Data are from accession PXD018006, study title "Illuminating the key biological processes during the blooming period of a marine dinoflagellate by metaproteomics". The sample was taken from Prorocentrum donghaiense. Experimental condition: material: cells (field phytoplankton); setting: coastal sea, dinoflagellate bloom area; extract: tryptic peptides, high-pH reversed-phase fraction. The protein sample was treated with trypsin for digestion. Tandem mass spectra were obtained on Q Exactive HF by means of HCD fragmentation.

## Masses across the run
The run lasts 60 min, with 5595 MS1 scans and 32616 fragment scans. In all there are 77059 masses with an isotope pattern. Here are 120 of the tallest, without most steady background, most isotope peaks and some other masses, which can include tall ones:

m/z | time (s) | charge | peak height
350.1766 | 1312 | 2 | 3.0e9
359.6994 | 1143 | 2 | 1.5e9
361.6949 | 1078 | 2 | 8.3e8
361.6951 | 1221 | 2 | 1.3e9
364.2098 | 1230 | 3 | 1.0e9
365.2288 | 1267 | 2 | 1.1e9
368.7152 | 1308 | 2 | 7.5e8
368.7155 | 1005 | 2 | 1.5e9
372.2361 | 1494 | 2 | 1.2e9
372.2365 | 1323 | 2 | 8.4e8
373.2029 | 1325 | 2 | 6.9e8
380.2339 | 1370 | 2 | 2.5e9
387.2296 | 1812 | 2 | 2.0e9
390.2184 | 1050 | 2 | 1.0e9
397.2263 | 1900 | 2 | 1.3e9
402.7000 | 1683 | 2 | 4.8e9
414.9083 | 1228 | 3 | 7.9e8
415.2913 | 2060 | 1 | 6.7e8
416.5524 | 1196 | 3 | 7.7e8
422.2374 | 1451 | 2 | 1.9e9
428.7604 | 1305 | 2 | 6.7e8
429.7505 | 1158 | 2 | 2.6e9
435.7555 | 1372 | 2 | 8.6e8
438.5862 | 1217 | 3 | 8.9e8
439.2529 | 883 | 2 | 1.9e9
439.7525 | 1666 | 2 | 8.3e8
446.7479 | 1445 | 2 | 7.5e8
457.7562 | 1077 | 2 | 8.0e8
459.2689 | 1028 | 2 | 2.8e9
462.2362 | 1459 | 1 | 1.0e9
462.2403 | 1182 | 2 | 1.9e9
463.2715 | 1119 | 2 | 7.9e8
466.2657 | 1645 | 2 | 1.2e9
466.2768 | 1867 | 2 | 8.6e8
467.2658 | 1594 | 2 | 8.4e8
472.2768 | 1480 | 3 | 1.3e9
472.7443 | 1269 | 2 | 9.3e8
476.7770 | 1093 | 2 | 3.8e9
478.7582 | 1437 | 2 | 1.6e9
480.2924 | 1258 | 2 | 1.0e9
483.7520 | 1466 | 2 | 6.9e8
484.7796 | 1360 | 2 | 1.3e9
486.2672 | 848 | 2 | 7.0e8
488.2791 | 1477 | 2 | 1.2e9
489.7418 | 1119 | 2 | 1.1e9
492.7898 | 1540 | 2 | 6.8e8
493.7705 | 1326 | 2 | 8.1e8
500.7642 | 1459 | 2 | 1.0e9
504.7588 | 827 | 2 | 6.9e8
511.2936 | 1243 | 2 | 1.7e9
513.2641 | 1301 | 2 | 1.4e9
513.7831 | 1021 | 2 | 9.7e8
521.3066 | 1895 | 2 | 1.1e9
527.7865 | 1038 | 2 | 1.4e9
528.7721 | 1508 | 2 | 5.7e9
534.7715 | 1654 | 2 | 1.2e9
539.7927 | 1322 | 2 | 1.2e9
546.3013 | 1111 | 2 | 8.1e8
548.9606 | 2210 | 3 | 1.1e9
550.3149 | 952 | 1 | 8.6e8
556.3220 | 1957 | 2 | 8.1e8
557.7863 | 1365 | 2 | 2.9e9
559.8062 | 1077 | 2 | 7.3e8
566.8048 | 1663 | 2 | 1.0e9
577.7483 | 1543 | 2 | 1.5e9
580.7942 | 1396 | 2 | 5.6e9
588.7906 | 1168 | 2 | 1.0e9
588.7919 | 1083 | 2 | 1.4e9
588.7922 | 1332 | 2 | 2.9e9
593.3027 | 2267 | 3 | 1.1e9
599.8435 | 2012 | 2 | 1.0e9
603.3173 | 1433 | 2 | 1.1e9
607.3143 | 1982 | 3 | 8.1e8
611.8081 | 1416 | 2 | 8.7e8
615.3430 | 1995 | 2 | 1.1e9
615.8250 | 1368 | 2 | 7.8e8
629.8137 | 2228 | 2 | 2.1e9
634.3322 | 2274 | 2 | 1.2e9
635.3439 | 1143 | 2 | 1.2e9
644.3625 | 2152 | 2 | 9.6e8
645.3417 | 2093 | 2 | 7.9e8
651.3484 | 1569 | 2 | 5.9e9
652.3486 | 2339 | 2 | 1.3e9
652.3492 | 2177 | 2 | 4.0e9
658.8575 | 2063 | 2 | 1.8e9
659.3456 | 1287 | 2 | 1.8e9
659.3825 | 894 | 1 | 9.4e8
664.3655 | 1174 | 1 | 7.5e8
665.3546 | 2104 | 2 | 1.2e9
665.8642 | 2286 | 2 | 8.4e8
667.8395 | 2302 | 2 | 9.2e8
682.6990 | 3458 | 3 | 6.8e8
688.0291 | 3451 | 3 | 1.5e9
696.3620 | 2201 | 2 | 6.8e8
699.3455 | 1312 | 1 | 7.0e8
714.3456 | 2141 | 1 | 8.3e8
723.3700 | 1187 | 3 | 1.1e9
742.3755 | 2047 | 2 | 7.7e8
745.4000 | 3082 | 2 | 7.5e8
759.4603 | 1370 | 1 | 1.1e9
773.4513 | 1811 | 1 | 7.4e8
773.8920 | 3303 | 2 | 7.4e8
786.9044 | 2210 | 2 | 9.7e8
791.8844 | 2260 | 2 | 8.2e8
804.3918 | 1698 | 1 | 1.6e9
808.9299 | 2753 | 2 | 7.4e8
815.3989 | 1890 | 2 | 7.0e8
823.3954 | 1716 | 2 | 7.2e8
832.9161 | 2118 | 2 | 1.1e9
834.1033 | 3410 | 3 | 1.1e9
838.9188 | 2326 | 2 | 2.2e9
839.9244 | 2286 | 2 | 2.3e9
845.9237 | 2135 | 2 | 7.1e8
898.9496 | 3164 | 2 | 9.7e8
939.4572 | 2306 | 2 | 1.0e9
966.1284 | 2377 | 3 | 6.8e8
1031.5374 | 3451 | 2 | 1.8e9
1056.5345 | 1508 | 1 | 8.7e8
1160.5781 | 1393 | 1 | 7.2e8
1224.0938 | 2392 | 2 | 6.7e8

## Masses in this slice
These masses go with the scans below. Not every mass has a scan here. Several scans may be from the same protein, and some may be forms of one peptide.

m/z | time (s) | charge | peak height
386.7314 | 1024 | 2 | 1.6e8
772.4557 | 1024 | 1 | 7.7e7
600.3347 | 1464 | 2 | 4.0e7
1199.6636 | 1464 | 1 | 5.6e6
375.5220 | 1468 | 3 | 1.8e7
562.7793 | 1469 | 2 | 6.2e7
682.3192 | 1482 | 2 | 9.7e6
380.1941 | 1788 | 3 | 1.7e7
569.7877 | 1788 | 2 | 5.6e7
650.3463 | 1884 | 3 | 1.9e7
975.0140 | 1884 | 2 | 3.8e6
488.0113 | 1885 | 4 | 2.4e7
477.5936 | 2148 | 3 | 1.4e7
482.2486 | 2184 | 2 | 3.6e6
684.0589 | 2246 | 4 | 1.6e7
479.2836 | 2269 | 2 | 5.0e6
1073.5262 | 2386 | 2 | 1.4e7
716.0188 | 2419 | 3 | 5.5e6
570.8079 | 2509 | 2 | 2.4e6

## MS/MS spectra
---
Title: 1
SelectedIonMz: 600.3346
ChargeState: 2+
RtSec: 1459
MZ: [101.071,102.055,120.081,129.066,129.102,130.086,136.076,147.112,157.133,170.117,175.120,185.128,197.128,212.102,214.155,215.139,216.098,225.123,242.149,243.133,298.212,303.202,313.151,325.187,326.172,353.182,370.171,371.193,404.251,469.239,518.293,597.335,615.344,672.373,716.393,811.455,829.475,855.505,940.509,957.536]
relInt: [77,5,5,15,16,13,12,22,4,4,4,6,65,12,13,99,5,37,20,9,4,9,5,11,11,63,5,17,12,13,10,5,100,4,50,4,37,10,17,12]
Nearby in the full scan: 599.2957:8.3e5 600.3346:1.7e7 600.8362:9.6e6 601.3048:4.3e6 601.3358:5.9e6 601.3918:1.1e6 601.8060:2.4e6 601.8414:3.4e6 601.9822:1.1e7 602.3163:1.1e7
Fragment ions: 147.112: y1 +K, 303.202: y3 +GV, 404.251: y4 +T, 518.293: y5 +N, 615.344: y6 +P, 716.393: y7 +T, 829.475: y8 +L, 957.536: y9 +Q, 243.133: b2 +EI, 371.193: b3 +Q, 129.102: y1-H2O, 130.086: y1-NH3, 597.335: y6-H2O, 940.509: y9-NH3, 225.123: b2-H2O, 353.182: b3-H2O, 102.055: a1, 215.139: a2, 212.102: PN internal, 214.155: IQ-CO internal, 216.098: NT internal, 242.149: IQ internal, 313.151: TPN internal, 370.171: PNTG internal, 469.239: PNTGV internal, 101.071: imm(Q)
Leading candidate: EIQLTPNTGVK (0.99)
Source protein: AAA+ ATPase domain-containing protein (PCOR1329_LOCUS35452, A0ABN9T4C9, Prorocentrum cordatum)

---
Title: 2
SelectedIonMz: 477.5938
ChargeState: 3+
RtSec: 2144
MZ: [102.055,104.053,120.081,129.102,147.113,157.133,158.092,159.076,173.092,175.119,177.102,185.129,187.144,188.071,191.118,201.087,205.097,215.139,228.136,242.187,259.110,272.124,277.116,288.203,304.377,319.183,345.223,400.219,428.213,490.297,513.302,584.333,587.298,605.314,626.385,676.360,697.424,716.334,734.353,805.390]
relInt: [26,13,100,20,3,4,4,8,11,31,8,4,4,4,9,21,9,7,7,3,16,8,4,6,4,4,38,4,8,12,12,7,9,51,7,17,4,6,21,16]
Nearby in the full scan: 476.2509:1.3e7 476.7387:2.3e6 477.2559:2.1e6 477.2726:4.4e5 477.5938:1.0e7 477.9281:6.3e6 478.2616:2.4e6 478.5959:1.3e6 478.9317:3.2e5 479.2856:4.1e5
Fragment ions: 175.119: y1 +R, 288.203: y2 +L, 345.223: y3 +G, 605.314: y5 +EM, 734.353: y6 +E, 805.390: y7 +A, 242.187: b2 +IK, 513.302: b5 +AEA, 626.385: b6 +I, 697.424: b7 +A, 158.092: y1-NH3, 587.298: y5-H2O, 716.334: y6-H2O, 157.133: AI-CO internal, 173.092: AE-CO internal, 185.129: AI internal, 201.087: AE internal, 272.124: AEA internal, 400.219: KAEA internal, 102.055: imm(E), 104.053: imm(M)
Leading candidate: IKAEAIAEEMGLR (0.98)
Source protein: Uncharacterized protein (PCOR1329_LOCUS71196, A0ABN9WWC3, Prorocentrum cordatum)

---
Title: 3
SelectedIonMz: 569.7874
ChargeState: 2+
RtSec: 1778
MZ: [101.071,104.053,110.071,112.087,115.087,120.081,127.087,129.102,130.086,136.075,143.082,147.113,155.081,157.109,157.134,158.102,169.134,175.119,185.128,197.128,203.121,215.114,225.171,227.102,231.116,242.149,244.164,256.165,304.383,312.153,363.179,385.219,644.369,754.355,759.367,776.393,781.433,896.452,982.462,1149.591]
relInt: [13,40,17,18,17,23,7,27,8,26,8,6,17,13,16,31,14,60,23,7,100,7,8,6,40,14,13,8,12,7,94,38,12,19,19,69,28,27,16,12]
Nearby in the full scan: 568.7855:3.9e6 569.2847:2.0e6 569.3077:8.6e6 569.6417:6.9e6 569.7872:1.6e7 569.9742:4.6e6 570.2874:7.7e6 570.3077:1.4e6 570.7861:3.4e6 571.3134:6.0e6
Fragment ions: 175.119: y1 +R, 363.179: y3 +MG, 754.355: y6 +LYD, 982.462: y8 +ID, 385.219: b3 +RID, 776.393: b6 +LYD, 157.109: y1-H2O, 215.114: y2-NH3, 759.367: b6-NH3, 104.053: imm(M), 112.087: imm(R-NH3), 136.075: imm(Y)
Leading candidate: RIDLYDMGR (0.98)
Source protein: a variant or close relative of AAA+ ATPase domain-containing protein (PCOR1329_LOCUS35452, A0ABN9T4C9, Prorocentrum cordatum)

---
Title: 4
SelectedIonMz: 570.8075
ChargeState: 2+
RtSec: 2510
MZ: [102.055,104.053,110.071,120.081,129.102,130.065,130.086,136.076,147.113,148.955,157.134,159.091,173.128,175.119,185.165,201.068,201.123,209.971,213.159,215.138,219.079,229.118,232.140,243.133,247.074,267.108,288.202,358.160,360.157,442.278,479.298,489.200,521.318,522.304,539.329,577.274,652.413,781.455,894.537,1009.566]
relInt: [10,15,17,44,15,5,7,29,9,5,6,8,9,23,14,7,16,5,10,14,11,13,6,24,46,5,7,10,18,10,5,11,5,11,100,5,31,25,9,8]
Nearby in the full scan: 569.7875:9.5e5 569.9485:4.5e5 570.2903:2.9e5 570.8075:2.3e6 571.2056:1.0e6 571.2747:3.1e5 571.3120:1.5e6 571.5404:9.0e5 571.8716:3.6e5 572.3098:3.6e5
Fragment ions: 175.119: y1 +R, 288.202: y2 +L, 442.278: y4 +PG, 539.329: y5 +P, 652.413: y6 +L, 781.455: y7 +E, 894.537: y8 +I, 1009.566: y9 +D, 247.074: b2 +MD, 360.157: b3 +I, 489.200: b4 +E, 522.304: y5-NH3, 219.079: a2, 201.123: DI-CO internal, 215.138: IE-CO internal, 229.118: DI internal, 243.133: IE internal, 358.160: DIE internal, 102.055: imm(E), 104.053: imm(M)
Leading candidate: MDIELPPGLR (0.99)
Source protein: DUF1995 domain-containing protein (PCOR1329_LOCUS85181, A0ABN9YHY0, Prorocentrum cordatum)

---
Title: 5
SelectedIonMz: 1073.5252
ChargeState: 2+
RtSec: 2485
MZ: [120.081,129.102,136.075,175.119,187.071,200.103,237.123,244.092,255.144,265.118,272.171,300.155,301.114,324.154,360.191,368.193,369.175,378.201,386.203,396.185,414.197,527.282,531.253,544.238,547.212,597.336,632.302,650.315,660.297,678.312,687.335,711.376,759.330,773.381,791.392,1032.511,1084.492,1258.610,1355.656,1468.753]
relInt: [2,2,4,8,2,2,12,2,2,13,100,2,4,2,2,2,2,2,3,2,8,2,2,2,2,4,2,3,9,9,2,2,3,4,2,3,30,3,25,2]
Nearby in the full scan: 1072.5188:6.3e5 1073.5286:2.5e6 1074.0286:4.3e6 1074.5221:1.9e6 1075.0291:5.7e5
Fragment ions: 175.119: y1 +R, 272.171: y2 +P, 597.336: y5 +PLD, 711.376: y6 +N, 1032.511: y9 +GYT, 1258.610: y11 +PE, 1355.656: y12 +P, 1468.753: y13 +L, 265.118: b2 +TY, 378.201: b3 +I, 678.312: b7, 791.392: b8 +L, 255.144: y2-NH3, 360.191: b3-H2O, 531.253: b6-H2O, 660.297: b7-H2O, 773.381: b8-H2O, 237.123: a2, 650.315: a7, 187.071: GE internal, 244.092: GGE internal, 300.155: GEL internal, 301.114: GGGE internal, 324.154: PPE internal, 544.238: PPEGY internal, 136.075: imm(Y)
Leading candidate: TYIGGGELPPEGYTNPLDPR (0.99)
Source protein: Uncharacterized protein (PCOR1329_LOCUS38824, A0ABN9TG57, Prorocentrum cordatum)

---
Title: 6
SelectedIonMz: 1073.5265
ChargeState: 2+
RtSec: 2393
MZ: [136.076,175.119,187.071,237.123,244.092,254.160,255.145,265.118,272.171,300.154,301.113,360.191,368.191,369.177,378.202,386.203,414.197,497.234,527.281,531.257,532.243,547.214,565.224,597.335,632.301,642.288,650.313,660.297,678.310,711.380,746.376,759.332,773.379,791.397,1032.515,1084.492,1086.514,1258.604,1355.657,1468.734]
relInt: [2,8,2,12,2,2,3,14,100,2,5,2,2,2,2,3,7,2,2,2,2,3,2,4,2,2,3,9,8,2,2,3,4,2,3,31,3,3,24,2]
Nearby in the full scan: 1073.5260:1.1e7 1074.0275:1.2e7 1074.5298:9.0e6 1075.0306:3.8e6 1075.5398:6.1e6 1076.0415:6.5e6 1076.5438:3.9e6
The same precursor as scan 5, but 2 min earlier. The peaks in common include scan 5's y1, y2, y5, y6, y9, y11, y12 and y13.
Fragment ions: 175.119: y1 +R, 272.171: y2 +P, 597.335: y5 +PLD, 711.380: y6 +N, 1032.515: y9 +GYT, 1258.604: y11 +PE, 1355.657: y12 +P, 1468.734: y13 +L, 265.118: b2 +TY, 378.202: b3 +I, 678.310: b7, 791.397: b8 +L, 254.160: y2-H2O, 255.145: y2-NH3, 360.191: b3-H2O, 531.257: b6-H2O, 660.297: b7-H2O, 773.379: b8-H2O, 237.123: a2, 650.313: a7, 187.071: GE internal, 244.092: GGE internal, 300.154: GEL internal, 301.113: GGGE internal, 136.076: imm(Y)
Leading candidate: TYIGGGELPPEGYTNPLDPR (0.99)
Source protein: Uncharacterized protein (PCOR1329_LOCUS38824, A0ABN9TG57, Prorocentrum cordatum)

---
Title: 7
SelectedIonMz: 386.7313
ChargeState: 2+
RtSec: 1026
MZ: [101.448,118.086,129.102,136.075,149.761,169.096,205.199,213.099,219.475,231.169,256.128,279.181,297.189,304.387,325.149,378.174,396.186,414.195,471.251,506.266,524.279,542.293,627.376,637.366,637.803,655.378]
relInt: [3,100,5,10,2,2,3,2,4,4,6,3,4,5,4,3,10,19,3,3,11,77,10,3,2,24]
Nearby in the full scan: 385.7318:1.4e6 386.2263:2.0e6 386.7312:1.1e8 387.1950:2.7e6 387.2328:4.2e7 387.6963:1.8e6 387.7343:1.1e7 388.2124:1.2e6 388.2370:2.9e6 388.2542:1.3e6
Fragment ions: 118.086: y1 +V, 231.169: y2 +I, 297.189: b3 +KPA, 471.251: b5 +SS, 542.293: b6 +A, 655.378: b7 +I, 279.181: b3-H2O, 524.279: b6-H2O, 637.366: b7-H2O, 627.376: a7, 169.096: PA internal, 256.128: PAS internal, 414.195: PASSA internal
Leading candidate: KPASSAIV (0.98)
Source protein: Uncharacterized protein (PCOR1329_LOCUS38824, A0ABN9TG57, Prorocentrum cordatum)

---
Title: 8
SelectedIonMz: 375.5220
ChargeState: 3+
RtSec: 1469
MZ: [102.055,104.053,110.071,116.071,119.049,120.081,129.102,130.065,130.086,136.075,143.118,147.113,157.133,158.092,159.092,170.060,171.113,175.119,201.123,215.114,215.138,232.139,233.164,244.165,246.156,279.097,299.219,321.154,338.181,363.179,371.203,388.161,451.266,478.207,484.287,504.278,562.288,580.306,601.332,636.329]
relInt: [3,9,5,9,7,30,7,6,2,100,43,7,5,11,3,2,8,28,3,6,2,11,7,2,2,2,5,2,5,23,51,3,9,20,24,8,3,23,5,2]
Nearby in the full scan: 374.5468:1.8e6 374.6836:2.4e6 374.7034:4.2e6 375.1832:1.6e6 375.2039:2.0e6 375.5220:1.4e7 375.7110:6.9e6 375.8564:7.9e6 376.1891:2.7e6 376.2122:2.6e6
Fragment ions: 175.119: y1 +R, 232.139: y2 +G, 363.179: y3 +M, 478.207: y4 +D, 371.203: b3 +RVD, 484.287: b4 +L, 158.092: y1-NH3, 215.114: y2-NH3, 120.081: b2-NH3^2+, 279.097: YD internal, 104.053: imm(M), 136.075: imm(Y)
Leading candidate: RVDLYDMGR (0.99)
Source protein: AAA+ ATPase domain-containing protein (PCOR1329_LOCUS35452, A0ABN9T4C9, Prorocentrum cordatum)

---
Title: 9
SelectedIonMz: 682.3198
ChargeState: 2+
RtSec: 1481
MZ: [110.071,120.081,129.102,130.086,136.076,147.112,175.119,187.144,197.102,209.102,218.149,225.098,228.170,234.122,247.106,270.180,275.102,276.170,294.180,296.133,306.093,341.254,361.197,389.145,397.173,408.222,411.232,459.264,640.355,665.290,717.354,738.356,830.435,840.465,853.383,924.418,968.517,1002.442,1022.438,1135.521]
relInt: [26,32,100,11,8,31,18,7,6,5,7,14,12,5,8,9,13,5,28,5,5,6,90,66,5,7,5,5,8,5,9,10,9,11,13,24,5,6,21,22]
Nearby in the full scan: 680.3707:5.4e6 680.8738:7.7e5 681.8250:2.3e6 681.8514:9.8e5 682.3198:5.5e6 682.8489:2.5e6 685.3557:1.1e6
Fragment ions: 175.119: y1 +R, 361.197: y2 +W, 738.356: y5 +VYD, 853.383: y6 +D, 924.418: y7 +A, 1002.442: b9, 187.144: a2, 296.133: SHA internal, 110.071: imm(H), 136.076: imm(Y)
Leading candidate: LTSHADVYDWR selected as M+1 (0.90)
Source protein: EF-hand domain-containing protein (PCOR1329_LOCUS43942, A0ABN9TZY2, Prorocentrum cordatum)

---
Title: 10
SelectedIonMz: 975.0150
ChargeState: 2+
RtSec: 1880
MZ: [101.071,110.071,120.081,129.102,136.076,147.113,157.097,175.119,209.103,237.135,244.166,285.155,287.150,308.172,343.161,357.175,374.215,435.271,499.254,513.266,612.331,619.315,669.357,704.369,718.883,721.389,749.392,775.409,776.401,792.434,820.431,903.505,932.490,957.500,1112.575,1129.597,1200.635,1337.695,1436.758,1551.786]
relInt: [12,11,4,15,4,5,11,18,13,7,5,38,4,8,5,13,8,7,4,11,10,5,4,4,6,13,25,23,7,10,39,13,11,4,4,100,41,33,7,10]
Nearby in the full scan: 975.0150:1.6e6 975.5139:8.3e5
Fragment ions: 175.119: y1 +R, 435.271: y3 +FL, 775.409: y6 +PNE, 903.505: y7 +K, 1129.597: y9 +PE, 1200.635: y10 +A, 1337.695: y11 +H, 669.357: y11^2+, 1436.758: y12 +V, 718.883: y12^2+, 1551.786: y13 +D, 776.401: y13^2+, 157.097: b2 +GV, 285.155: b3 +Q, 513.266: b5 +ID, 612.331: b6 +V, 749.392: b7 +H, 820.431: b8 +A, 1112.575: y9-NH3, 129.102: a2, 792.434: a8, 209.103: HA internal, 237.135: VH internal, 308.172: VHA internal, 357.175: QID internal, 101.071: imm(Q), 110.071: imm(H), 120.081: imm(F)
Leading candidate: GVQIDVHAPEKPNEFLR (0.99)
Source protein: a variant or close relative of AAA+ ATPase domain-containing protein (PCOR1329_LOCUS35452, A0ABN9T4C9, Prorocentrum cordatum)

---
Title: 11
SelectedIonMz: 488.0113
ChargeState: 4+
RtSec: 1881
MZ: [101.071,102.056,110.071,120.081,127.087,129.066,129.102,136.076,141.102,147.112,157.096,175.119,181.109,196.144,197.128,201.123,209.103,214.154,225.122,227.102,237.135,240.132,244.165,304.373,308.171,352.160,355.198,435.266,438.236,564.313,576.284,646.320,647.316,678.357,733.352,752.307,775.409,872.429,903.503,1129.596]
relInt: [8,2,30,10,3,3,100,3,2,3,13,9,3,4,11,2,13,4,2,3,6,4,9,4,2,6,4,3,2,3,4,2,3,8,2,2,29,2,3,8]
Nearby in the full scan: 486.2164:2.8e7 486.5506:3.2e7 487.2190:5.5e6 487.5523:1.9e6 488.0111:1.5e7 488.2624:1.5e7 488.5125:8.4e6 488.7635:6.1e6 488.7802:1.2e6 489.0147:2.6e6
The same neutral mass as scan 10, at another charge and at about the same time. The peaks in common include that scan's b2, y1, y3, y6, y7 and y9.
Fragment ions: 175.119: y1 +R, 435.266: y3 +FL, 564.313: y4 +E, 678.357: y5 +N, 775.409: y6 +P, 903.503: y7 +K, 1129.596: y9 +PE, 157.096: b2 +GV, 129.102: a2, 181.109: HA-CO internal, 209.103: HA internal, 227.102: PE internal, 237.135: VH internal, 308.171: VHA internal, 352.160: DVH internal, 355.198: PEK internal, 101.071: imm(Q), 102.056: imm(E), 110.071: imm(H), 120.081: imm(F)
Leading candidate: GVQIDVHAPEKPNEFLR (0.99)
Source protein: a variant or close relative of AAA+ ATPase domain-containing protein (PCOR1329_LOCUS35452, A0ABN9T4C9, Prorocentrum cordatum)

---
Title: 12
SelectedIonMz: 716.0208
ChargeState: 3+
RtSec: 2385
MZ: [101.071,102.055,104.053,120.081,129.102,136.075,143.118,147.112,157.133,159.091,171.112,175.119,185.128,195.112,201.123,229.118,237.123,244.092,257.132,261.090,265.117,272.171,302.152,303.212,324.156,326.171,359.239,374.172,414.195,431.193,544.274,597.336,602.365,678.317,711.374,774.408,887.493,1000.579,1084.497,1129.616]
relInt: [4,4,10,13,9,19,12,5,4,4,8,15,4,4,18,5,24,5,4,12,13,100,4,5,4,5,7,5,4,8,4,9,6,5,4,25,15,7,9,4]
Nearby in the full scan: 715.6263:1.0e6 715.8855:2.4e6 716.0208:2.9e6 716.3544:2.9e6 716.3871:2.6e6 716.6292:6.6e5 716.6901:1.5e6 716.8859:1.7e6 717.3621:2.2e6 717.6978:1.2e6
The same neutral mass as scan 6, in a different charge state and at about the same time. Shared peaks include that scan's b2, b7, y1, y2, y5 and y6.
Fragment ions: 175.119: y1 +R, 272.171: y2 +P, 597.336: y5 +PLD, 711.374: y6 +N, 265.117: b2 +TY, 678.317: b7, 237.123: a2, 143.118: IG-CO internal, 171.112: IG internal, 195.112: PP internal, 201.123: LD-CO internal, 229.118: LD internal, 244.092: GGE internal, 324.156: PPE internal, 326.171: PLD internal, 102.055: imm(E), 136.075: imm(Y)
Leading candidate: TYIGGGELPPEGYTNPLDPR (0.90)
Source protein: Uncharacterized protein (PCOR1329_LOCUS38824, A0ABN9TG57, Prorocentrum cordatum)

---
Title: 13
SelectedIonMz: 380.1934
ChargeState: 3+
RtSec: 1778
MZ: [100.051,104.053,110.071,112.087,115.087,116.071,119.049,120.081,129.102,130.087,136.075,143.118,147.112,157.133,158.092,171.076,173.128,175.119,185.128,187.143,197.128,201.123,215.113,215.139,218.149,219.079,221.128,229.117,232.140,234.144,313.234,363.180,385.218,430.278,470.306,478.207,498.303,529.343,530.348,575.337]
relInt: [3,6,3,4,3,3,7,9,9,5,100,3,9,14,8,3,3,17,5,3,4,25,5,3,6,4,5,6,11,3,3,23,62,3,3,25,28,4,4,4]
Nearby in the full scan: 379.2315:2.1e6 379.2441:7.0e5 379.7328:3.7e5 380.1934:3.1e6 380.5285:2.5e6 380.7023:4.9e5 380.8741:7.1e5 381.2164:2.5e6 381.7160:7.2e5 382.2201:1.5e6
Same neutral mass as scan 3, at another charge and at about the same time. The peaks in common include scan 3's b3, y1 and y3.
Fragment ions: 175.119: y1 +R, 232.140: y2 +G, 363.180: y3 +M, 478.207: y4 +D, 385.218: b3 +RID, 498.303: b4 +L, 158.092: y1-NH3, 215.113: y2-NH3, 470.306: a4, 201.123: ID-CO internal, 229.117: ID internal, 104.053: imm(M), 112.087: imm(R-NH3), 136.075: imm(Y)
Leading candidate: RIDLYDMGR (0.99)
Source protein: a variant or close relative of AAA+ ATPase domain-containing protein (PCOR1329_LOCUS35452, A0ABN9T4C9, Prorocentrum cordatum)

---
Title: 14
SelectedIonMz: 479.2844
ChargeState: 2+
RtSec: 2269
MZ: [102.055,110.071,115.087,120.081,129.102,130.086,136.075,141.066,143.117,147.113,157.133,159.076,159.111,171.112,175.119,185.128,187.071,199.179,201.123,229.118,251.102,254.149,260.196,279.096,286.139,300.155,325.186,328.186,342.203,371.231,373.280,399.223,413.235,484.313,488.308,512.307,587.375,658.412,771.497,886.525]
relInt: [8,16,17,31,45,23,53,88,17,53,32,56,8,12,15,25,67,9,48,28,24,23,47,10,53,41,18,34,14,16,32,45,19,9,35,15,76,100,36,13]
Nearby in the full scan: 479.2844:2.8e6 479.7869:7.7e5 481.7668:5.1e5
Fragment ions: 147.113: y1 +K, 260.196: y2 +L, 373.280: y3 +L, 488.308: y4 +D, 587.375: y5 +V, 658.412: y6 +A, 771.497: y7 +L, 886.525: y8 +D, 187.071: b2 +AD, 300.155: b3 +L, 129.102: y1-H2O, 130.086: y1-NH3, 159.076: a2, 143.117: AV-CO internal, 157.133: LA-CO internal, 171.112: AV internal, 185.128: LA internal, 201.123: DL-CO internal, 229.118: DL internal, 286.139: AVD internal, 328.186: VDL internal, 342.203: DLL internal, 399.223: DLAV internal
Leading candidate: ADLAVDLLK (0.99)
Source protein: Uncharacterized protein (PCOR1329_LOCUS54041, A0ABN9V6N5, Prorocentrum cordatum)

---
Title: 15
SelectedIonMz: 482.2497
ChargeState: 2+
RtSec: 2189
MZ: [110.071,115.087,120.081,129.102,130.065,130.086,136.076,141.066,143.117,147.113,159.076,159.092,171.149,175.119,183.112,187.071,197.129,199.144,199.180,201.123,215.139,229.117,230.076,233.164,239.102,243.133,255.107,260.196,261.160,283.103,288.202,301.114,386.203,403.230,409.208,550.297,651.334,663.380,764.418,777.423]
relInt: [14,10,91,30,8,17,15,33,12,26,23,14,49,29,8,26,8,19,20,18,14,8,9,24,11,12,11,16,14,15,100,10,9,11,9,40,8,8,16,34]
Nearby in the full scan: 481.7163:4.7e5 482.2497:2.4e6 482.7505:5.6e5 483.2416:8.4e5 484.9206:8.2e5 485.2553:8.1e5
Fragment ions: 175.119: y1 +R, 288.202: y2 +L, 403.230: y3 +D, 550.297: y4 +F, 663.380: y5 +I, 777.423: y7 +GG, 187.071: b2 +AD, 301.114: b4 +GG, 386.203: y3-NH3, 283.103: b4-H2O, 159.076: a2, 201.123: DL-CO internal, 229.117: DL internal, 230.076: DGG internal, 233.164: IF-CO internal, 261.160: IF internal, 120.081: imm(F)
Leading candidate: ADGGIFDLR (0.99)
Source protein: Uncharacterized protein (PCOR1329_LOCUS78623, A0ABN9XPF7, Prorocentrum cordatum)

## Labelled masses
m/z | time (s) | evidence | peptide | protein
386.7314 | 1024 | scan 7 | KPASSAIV | Uncharacterized protein (A0ABN9TG57)
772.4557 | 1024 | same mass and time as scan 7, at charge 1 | KPASSAIV | Uncharacterized protein (A0ABN9TG57)
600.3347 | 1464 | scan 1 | EIQLTPNTGVK | AAA+ ATPase domain-containing protein (A0ABN9T4C9)
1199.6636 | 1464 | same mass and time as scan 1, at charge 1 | EIQLTPNTGVK | AAA+ ATPase domain-containing protein (A0ABN9T4C9)
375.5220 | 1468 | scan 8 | RVDLYDMGR | AAA+ ATPase domain-containing protein (A0ABN9T4C9)
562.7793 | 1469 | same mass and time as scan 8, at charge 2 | RVDLYDMGR | AAA+ ATPase domain-containing protein (A0ABN9T4C9)
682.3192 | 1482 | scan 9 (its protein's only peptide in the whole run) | LTSHADVYDWR selected as M+1 | EF-hand domain-containing protein (A0ABN9TZY2) (rests on one peptide)
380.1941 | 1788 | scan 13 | RIDLYDMGR | a variant or close relative of AAA+ ATPase domain-containing protein (A0ABN9T4C9)
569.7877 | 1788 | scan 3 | RIDLYDMGR | a variant or close relative of AAA+ ATPase domain-containing protein (A0ABN9T4C9)
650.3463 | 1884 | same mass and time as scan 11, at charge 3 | GVQIDVHAPEKPNEFLR | a variant or close relative of AAA+ ATPase domain-containing protein (A0ABN9T4C9)
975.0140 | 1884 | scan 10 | GVQIDVHAPEKPNEFLR | a variant or close relative of AAA+ ATPase domain-containing protein (A0ABN9T4C9)
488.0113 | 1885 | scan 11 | GVQIDVHAPEKPNEFLR | a variant or close relative of AAA+ ATPase domain-containing protein (A0ABN9T4C9)
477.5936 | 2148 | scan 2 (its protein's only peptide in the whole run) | IKAEAIAEEMGLR | Uncharacterized protein (A0ABN9WWC3) (rests on one peptide)
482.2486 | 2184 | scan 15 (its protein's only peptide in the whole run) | ADGGIFDLR | Uncharacterized protein (A0ABN9XPF7) (rests on one peptide)
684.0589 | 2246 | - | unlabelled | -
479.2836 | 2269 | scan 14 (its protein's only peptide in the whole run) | ADLAVDLLK | Uncharacterized protein (A0ABN9V6N5) (rests on one peptide)
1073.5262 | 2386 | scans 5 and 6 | TYIGGGELPPEGYTNPLDPR | Uncharacterized protein (A0ABN9TG57)
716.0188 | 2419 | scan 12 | TYIGGGELPPEGYTNPLDPR | Uncharacterized protein (A0ABN9TG57)
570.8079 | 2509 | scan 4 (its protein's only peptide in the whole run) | MDIELPPGLR | DUF1995 domain-containing protein (A0ABN9YHY0) (rests on one peptide)

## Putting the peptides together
- Scans 1, 3, 8, 10, 11 and 13: 4 peptides of AAA+ ATPase domain-containing protein (PCOR1329_LOCUS35452, A0ABN9T4C9, Prorocentrum cordatum) or of its close relatives.
- Scans 5, 6, 7 and 12: 2 peptides of Uncharacterized protein (PCOR1329_LOCUS38824, A0ABN9TG57, Prorocentrum cordatum). These scans cover residues 485-504 and 527-534 of its 534 residues.